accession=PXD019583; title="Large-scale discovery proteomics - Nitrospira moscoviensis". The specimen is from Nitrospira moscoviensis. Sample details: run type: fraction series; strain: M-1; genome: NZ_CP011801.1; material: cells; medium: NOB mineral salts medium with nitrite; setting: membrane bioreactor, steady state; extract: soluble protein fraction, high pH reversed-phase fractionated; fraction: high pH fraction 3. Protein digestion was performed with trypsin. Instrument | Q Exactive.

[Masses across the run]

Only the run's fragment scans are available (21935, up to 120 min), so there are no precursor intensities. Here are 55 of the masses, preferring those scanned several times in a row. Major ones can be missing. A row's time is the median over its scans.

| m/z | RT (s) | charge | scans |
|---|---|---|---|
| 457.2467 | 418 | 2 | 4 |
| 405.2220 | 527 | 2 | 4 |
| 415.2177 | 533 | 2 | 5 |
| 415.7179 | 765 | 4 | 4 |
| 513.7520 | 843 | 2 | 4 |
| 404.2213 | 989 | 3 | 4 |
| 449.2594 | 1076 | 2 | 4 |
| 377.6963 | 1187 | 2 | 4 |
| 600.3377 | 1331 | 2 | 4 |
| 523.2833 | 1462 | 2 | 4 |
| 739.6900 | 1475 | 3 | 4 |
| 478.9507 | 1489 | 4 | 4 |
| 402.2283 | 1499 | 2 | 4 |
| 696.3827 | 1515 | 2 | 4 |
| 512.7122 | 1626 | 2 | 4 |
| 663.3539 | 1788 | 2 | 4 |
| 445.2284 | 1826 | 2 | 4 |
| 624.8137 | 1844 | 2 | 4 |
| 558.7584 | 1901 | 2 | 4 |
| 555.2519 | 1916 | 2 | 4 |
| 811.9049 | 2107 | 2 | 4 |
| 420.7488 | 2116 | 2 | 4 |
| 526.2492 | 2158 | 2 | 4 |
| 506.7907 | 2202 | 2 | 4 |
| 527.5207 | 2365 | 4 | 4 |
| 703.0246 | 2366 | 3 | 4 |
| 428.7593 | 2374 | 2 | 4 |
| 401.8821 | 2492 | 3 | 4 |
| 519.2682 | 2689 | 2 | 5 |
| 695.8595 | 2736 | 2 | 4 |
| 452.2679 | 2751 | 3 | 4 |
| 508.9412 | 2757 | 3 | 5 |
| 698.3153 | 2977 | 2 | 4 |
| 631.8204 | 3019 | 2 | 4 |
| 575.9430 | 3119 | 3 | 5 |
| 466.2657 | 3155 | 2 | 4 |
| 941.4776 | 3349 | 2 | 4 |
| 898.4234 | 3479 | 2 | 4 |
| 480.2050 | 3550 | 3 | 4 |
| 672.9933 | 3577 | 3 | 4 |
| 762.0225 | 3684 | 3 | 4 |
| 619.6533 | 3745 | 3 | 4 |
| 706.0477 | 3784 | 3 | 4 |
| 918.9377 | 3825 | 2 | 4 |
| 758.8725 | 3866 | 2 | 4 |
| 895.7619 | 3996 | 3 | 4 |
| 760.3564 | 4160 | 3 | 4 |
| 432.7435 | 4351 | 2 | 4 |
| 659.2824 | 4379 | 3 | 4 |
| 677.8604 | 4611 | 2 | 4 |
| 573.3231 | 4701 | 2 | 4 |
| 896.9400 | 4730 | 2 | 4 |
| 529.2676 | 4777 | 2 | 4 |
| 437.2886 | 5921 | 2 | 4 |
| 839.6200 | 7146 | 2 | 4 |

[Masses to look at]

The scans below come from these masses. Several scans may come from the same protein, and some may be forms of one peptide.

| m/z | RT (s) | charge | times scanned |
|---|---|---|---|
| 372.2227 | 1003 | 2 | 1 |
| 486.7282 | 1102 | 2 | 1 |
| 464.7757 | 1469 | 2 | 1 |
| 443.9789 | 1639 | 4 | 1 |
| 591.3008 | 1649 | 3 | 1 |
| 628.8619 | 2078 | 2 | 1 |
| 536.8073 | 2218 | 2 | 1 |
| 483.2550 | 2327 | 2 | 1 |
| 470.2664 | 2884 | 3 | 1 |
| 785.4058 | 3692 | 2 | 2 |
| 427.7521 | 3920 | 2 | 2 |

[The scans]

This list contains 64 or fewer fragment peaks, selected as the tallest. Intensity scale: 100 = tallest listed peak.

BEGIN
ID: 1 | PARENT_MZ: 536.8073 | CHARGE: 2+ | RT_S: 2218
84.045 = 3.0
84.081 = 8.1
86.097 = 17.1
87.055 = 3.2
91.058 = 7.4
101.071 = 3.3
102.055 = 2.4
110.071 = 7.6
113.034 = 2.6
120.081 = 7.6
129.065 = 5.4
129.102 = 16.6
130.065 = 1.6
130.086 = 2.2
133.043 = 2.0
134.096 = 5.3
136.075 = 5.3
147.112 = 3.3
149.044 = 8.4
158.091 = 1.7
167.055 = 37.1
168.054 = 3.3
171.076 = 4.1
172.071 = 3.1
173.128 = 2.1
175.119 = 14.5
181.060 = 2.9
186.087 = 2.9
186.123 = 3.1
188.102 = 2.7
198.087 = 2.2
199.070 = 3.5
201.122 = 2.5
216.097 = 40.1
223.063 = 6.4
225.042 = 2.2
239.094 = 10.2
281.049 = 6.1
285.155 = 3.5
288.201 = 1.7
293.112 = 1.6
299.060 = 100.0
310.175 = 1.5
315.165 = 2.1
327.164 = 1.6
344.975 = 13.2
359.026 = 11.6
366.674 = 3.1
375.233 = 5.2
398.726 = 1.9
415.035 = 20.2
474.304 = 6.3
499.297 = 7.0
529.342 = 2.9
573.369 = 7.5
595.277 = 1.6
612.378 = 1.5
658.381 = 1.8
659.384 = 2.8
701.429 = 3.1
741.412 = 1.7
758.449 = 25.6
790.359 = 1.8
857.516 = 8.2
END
Annotated peaks:
y1	175.12
y2	288.20
y3	375.23
y4	474.30
y5	573.37
y6	701.43
y7	758.45
y8	857.52
b2	216.10
b3	315.17
y1-NH3	158.09
b2-H2O	198.09
b2-NH3	199.07
a2	188.10
internal VGQ	285.16
immonium Q-NH3	84.05
immonium L/I	86.10
immonium N	87.06
immonium Q	101.07
Putative peptide: TNVGQVVSIR, 99%
From: Alternative thymidylate synthase-like protein (NITMOv2_4862, A0A0K2GJU8)

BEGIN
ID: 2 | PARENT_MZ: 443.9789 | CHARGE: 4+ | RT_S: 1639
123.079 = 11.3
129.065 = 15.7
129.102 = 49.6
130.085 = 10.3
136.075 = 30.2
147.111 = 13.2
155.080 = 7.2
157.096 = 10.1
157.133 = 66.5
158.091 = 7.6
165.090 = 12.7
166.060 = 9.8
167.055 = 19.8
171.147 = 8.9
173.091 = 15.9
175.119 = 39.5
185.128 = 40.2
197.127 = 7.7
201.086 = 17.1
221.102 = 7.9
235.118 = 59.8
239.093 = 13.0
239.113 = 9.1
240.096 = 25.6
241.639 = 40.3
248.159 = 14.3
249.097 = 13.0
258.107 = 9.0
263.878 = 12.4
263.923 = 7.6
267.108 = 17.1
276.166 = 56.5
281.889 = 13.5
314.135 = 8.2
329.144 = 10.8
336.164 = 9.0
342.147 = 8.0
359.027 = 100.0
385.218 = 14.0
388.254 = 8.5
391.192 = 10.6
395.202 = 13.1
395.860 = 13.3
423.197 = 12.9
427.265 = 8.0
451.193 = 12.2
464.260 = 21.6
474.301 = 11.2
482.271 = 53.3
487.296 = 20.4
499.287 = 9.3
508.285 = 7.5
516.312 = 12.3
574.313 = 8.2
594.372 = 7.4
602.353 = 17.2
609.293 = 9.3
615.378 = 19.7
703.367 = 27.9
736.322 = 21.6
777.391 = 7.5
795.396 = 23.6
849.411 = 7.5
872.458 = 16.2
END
Annotated peaks:
y1	147.11
y2	248.16
y3	385.22
y4	482.27
y4^2	241.64
y7	795.40
y11^2	609.29
b2	185.13
y1-H2O	129.10
y1-NH3	130.09
y4-H2O	464.26
y7-H2O	777.39
a2	157.13
internal PTD	314.14
internal AEQ	329.14
internal HPT	336.16
internal GVEH	423.20
internal HPTD	451.19
Putative peptide: IAEQLGVEHPTDPHTK with an M+1 precursor, 90%
From: Tn7-like transposition protein A (NITMOv2_4280, A0A0K2GJ44)

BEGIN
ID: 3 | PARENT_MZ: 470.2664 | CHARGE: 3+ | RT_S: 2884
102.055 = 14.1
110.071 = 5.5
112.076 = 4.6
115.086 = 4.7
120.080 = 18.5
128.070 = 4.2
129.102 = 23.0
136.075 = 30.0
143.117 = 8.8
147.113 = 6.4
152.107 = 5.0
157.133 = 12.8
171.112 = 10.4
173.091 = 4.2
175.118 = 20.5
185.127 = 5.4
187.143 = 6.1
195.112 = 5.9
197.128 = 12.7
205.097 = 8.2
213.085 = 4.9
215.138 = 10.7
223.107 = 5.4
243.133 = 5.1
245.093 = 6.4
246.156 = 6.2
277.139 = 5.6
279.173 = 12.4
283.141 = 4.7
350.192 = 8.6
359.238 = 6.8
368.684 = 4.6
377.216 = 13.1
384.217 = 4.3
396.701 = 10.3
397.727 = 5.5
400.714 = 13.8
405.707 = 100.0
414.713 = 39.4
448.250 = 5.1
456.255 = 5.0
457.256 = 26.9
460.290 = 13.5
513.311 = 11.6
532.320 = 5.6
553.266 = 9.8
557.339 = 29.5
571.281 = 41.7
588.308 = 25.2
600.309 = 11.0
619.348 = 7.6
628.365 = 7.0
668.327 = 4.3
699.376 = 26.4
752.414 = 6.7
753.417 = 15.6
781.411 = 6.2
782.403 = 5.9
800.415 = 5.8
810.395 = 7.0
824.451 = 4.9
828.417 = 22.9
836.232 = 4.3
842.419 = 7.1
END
Annotated peaks:
y1	175.12
y2	246.16
y3	359.24
y4	460.29
y5	557.34
y5^2	279.17
b4	456.26
b5	571.28
b6	668.33
b7	781.41
b5-H2O	553.27
b5-H2O^2	277.14
a1	102.06
Putative peptide: EGLRDPLAPTLAR, 99%
From: Alternative thymidylate synthase-like protein (NITMOv2_4862, A0A0K2GJU8)

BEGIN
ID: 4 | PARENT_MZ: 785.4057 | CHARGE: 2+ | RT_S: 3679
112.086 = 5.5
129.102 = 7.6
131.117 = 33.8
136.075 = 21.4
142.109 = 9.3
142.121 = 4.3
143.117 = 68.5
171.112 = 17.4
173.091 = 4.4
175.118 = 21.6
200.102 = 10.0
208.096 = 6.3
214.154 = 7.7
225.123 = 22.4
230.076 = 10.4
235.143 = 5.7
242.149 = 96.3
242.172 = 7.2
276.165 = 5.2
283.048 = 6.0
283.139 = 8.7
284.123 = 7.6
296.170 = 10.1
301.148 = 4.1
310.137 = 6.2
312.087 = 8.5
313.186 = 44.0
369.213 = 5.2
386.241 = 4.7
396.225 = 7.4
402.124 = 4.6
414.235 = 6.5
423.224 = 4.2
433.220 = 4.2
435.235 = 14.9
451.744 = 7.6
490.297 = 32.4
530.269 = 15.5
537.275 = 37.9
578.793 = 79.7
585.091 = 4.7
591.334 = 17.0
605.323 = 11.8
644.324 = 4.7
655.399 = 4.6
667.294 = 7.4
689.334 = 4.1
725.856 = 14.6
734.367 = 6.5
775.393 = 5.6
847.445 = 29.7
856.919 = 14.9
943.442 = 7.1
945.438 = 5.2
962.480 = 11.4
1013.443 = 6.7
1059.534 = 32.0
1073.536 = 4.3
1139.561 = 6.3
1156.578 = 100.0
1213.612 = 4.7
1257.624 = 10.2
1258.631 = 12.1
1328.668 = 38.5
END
Annotated peaks:
y1	175.12
y2	276.17
y4	490.30
y5	605.32
y6	734.37
y7	847.45
y8	962.48
y9	1059.53
y9^2	530.27
y10	1156.58
y10^2	578.79
y11	1257.62
y12	1328.67
b2	242.15
b3	313.19
b4	414.24
y8-NH3	945.44
y10-NH3	1139.56
b2-NH3	225.12
b4-H2O	396.23
a2	214.15
a4	386.24
internal AT	173.09
internal QA	200.10
internal QAT-H2O	283.14
internal QAT	301.15
internal PPD	310.14
internal PPDI	423.22
internal PPDIED	667.29
immonium R-NH3	112.09
y11 13C	1258.63
Putative peptide: IQATPPDIEDTLTR, 99%
From: Alternative thymidylate synthase-like protein (NITMOv2_4862, A0A0K2GJU8)

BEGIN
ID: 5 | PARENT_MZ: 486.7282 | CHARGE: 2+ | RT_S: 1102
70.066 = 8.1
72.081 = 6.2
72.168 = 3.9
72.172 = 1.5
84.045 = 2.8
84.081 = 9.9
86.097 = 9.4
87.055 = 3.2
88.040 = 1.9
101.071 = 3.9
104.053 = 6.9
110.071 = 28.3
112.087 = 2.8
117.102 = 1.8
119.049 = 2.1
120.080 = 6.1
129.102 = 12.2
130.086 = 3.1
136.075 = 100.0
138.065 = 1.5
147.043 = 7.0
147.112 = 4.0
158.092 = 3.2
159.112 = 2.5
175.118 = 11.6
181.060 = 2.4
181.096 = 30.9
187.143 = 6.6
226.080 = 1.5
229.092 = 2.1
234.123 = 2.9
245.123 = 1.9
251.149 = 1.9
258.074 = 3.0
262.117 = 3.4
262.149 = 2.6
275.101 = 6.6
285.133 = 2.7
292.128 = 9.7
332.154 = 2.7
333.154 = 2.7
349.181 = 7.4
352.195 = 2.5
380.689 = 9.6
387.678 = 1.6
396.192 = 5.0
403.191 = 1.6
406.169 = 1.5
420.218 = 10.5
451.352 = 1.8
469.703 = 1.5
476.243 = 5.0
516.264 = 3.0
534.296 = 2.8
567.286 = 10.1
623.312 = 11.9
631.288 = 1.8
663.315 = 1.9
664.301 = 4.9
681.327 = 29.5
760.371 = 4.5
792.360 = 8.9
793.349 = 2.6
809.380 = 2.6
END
Annotated peaks:
y1	175.12
y2	262.15
y3	349.18
y4	420.22
y5	567.29
y6	681.33
y7	809.38
b2	292.13
b3	406.17
y1-NH3	158.09
y2-NH3	245.12
y3-NH3	332.15
y4-NH3	403.19
y6-H2O	663.32
y6-NH3	664.30
y7-NH3	792.36
y7-H2O^2	396.19
b2-NH3	275.10
internal NF-CO	234.12
internal NF	262.12
internal NFA	333.15
immonium Q-NH3	84.05
immonium N	87.06
immonium Q	101.07
immonium R-NH3	112.09
immonium F	120.08
immonium Y	136.08
Putative peptide: YQNFASSR, 99%
From: Alternative thymidylate synthase-like protein (NITMOv2_4862, A0A0K2GJU8)

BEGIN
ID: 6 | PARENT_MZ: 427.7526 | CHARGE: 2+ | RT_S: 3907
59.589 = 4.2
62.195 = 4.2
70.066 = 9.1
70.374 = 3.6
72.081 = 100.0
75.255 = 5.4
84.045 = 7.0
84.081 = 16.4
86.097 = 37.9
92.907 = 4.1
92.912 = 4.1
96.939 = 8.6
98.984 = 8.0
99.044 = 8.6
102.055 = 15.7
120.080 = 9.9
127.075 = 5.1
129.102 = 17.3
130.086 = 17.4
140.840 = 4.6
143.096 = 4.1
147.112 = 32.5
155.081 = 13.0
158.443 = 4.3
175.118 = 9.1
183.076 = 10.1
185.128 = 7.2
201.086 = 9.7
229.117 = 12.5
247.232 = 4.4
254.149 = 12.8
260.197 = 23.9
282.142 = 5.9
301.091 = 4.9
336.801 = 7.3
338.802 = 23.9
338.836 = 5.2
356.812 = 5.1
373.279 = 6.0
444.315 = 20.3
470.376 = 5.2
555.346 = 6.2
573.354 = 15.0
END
Annotated peaks:
y1	147.11
y2	260.20
y3	373.28
y4	444.32
y5	573.35
b2	183.08
b3	282.14
y1-H2O	129.10
y1-NH3	130.09
y5-H2O	555.35
a1	84.05
a2	155.08
a3	254.15
internal AL	185.13
internal EA	201.09
internal VE	229.12
immonium V	72.08
immonium K-NH3	84.08
immonium L/I	86.10
immonium E	102.06
Putative peptide: [Gln->pyro-Glu]-QAVEALLK, 99%
From: Large ribosomal subunit protein uL23 (rplW, A0A0K2G9I7)

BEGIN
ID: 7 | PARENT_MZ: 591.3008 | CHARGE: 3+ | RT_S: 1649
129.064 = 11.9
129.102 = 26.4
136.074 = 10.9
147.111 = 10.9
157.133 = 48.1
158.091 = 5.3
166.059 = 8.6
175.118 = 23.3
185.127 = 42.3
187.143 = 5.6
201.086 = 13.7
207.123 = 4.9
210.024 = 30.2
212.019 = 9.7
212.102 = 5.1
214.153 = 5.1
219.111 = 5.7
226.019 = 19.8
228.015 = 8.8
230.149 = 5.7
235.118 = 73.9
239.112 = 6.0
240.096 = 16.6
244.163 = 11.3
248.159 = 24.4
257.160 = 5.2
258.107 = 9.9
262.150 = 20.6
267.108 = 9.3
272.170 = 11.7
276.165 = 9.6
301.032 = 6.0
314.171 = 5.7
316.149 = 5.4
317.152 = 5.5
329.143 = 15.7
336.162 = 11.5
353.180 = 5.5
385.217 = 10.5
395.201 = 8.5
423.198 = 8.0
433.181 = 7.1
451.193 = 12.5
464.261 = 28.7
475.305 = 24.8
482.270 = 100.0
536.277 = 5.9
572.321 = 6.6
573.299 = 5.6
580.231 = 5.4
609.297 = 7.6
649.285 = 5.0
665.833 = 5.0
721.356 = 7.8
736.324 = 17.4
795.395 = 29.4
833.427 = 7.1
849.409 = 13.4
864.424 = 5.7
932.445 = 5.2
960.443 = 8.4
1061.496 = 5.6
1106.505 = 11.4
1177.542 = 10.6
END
Annotated peaks:
y1	147.11
y2	248.16
y3	385.22
y4	482.27
y7	795.40
y8	932.45
y9	1061.50
y11^2	609.30
y12^2	665.83
b2	185.13
b3	314.17
y1-H2O	129.10
y2-H2O	230.15
y4-H2O	464.26
y13-NH3^2	721.36
a2	157.13
internal AEQ	329.14
internal HPT	336.16
internal GVEH	423.20
internal HPTD	451.19
Putative peptide: IAEQLGVEHPTDPHTK, 99%
From: Tn7-like transposition protein A (NITMOv2_4280, A0A0K2GJ44)

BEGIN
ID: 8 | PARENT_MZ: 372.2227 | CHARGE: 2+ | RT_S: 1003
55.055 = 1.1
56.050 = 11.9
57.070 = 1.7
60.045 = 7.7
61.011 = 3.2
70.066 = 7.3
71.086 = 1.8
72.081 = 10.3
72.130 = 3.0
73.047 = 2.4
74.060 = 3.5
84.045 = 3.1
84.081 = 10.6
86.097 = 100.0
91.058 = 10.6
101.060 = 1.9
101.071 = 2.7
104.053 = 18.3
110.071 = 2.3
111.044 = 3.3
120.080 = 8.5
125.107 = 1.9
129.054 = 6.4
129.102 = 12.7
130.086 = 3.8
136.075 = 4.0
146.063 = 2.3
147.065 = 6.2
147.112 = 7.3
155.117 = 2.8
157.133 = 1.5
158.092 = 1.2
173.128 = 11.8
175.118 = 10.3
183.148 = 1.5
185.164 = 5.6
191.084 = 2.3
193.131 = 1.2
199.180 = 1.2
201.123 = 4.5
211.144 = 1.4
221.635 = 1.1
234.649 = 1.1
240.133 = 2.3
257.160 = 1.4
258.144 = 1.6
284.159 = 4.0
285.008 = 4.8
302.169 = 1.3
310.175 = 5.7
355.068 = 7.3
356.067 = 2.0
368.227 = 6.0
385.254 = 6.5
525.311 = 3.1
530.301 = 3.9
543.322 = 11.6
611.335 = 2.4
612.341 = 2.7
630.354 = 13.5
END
Annotated peaks:
y1	175.12
y3	385.25
y5	543.32
y6	630.35
b2	201.12
b3	258.14
y1-NH3	158.09
y3-NH3	368.23
y4-H2O^2	234.65
y5-H2O	525.31
y6-H2O	612.34
b3-H2O	240.13
a2	173.13
internal PL-CO	183.15
internal PL	211.14
immonium S	60.05
immonium P	70.07
immonium T	74.06
immonium L/I	86.10
Putative peptide: LSGTPLR, 95%
From: HIT domain-containing protein (NITMOv2_0795, A0A0K2G8G5)

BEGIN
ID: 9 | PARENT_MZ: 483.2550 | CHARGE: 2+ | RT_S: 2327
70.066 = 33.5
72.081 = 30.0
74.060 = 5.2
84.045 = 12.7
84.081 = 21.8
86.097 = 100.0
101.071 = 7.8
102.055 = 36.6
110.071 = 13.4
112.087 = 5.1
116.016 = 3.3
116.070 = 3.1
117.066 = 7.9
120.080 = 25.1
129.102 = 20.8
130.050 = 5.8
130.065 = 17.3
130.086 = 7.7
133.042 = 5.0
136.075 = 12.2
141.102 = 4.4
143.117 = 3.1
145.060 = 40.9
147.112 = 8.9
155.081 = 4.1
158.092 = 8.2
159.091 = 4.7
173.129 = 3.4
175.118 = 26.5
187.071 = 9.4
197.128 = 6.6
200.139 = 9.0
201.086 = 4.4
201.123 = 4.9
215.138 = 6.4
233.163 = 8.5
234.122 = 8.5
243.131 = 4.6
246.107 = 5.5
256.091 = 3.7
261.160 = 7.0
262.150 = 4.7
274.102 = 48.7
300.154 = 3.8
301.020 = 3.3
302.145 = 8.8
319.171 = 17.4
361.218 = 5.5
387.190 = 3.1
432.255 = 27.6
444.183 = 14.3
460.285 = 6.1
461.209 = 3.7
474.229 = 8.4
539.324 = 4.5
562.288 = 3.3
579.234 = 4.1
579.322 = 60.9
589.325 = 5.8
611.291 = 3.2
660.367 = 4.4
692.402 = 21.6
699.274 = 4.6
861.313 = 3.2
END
Annotated peaks:
y1	175.12
y3	319.17
y4	432.26
y5	579.32
y6	692.40
b2	145.06
b3	274.10
b4	387.19
y1-NH3	158.09
y3-NH3	302.15
b3-H2O	256.09
a2	117.07
a3	246.11
internal LS-CO	173.13
internal GE	187.07
internal LS	201.12
internal EI-CO	215.14
internal IF-CO	233.16
internal EI	243.13
internal IF	261.16
internal GEI	300.15
immonium E-H2O	84.05
immonium L/I	86.10
immonium E	102.06
immonium R-NH3	112.09
immonium F	120.08
Putative peptide: SGEIFLSGR, 99%
From: Spermidine/putrescine import ATP-binding protein PotA (potA, A0A0K2G9S3)

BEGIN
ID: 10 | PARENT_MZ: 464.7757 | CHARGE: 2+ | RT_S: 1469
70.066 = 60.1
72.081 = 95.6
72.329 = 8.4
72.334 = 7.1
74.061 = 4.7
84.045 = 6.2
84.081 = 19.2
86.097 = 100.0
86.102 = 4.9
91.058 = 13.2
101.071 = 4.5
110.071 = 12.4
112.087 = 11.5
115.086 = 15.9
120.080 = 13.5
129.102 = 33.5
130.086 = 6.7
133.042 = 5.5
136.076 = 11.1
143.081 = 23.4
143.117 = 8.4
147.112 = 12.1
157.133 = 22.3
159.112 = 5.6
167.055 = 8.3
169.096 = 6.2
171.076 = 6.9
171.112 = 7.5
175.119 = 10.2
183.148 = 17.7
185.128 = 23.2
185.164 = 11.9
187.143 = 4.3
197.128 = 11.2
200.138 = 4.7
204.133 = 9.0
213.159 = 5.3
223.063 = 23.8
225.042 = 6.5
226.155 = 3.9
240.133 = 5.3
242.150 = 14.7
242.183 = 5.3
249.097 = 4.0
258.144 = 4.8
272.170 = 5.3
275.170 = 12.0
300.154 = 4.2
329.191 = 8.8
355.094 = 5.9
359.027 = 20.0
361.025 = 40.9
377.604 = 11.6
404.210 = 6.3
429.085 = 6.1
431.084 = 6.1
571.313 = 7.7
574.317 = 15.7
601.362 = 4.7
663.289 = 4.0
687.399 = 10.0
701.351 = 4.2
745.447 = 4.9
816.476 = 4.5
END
Annotated peaks:
y1	147.11
y2	204.13
y3	275.17
y4	404.21
y6	574.32
y7	687.40
b2	143.08
b3	242.15
y1-H2O	129.10
y1-NH3	130.09
y3-NH3	258.14
a2	115.09
internal AVE	300.15
immonium V	72.08
immonium E-H2O	84.05
immonium K-NH3	84.08
immonium L/I	86.10
Putative peptide: AAVLAVEAGK, 99%
From: UDP-2,3-diacylglucosamine pyrophosphatase (NITMOv2_3535, A0A0K2GH48)

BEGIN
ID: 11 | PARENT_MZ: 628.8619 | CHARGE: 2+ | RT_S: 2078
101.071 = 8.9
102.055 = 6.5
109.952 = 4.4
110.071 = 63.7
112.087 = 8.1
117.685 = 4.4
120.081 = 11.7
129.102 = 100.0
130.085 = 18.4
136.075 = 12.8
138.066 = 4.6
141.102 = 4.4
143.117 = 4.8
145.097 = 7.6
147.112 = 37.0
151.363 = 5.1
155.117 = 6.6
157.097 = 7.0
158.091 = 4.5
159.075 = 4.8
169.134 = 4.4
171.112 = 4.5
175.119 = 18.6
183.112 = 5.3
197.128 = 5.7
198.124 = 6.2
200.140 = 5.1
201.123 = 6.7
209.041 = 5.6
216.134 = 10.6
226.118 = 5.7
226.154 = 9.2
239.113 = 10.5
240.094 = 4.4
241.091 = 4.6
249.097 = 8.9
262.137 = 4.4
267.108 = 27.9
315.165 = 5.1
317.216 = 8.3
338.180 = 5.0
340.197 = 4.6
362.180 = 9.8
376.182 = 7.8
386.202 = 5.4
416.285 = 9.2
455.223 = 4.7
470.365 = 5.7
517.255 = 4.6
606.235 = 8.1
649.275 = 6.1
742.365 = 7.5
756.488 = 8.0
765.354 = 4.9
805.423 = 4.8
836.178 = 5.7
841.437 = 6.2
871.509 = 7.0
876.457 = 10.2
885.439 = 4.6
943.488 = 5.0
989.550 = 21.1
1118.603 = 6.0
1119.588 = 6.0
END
Annotated peaks:
y1	147.11
y3	317.22
y4	416.29
y8	756.49
b2	200.14
b3	315.17
b4	386.20
b8	742.37
b9	841.44
y1-H2O	129.10
y1-NH3	130.09
b2-NH3	183.11
Putative peptide: KADAN[Deamidated]GIAVVGIK, 98%
From: UDP-2,3-diacylglucosamine pyrophosphatase (NITMOv2_3535, A0A0K2GH48)

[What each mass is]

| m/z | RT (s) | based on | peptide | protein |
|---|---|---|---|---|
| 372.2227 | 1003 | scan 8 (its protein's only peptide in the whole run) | LSGTPLR | HIT domain-containing protein (A0A0K2G8G5) (rests on one peptide) |
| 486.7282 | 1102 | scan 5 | YQNFASSR | Alternative thymidylate synthase-like protein (A0A0K2GJU8) |
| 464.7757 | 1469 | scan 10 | AAVLAVEAGK | UDP-2,3-diacylglucosamine pyrophosphatase (A0A0K2GH48) |
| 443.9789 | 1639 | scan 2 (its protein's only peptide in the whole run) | IAEQLGVEHPTDPHTK with an M+1 precursor | Tn7-like transposition protein A (A0A0K2GJ44) (rests on one peptide) |
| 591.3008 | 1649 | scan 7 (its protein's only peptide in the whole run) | IAEQLGVEHPTDPHTK | Tn7-like transposition protein A (A0A0K2GJ44) (rests on one peptide) |
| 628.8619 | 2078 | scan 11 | KADAN[Deamidated]GIAVVGIK | UDP-2,3-diacylglucosamine pyrophosphatase (A0A0K2GH48) |
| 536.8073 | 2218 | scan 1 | TNVGQVVSIR | Alternative thymidylate synthase-like protein (A0A0K2GJU8) |
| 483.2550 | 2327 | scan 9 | SGEIFLSGR | potA |
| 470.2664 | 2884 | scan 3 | EGLRDPLAPTLAR | Alternative thymidylate synthase-like protein (A0A0K2GJU8) |
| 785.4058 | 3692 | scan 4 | IQATPPDIEDTLTR | Alternative thymidylate synthase-like protein (A0A0K2GJU8) |
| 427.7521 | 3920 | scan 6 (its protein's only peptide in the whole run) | [Gln->pyro-Glu]-QAVEALLK | rplW (rests on one peptide) |

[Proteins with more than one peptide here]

- Scans 1, 3, 4 and 5: 4 peptides of Alternative thymidylate synthase-like protein (NITMOv2_4862, A0A0K2GJU8). These scans cover residues 99-106, 181-190, 234-246 and 482-495 of its 495 residues.
- Scans 10 and 11: 2 peptides of UDP-2,3-diacylglucosamine pyrophosphatase (NITMOv2_3535, A0A0K2GH48). These scans cover residues 241-250 and 262-274 of its 280 residues.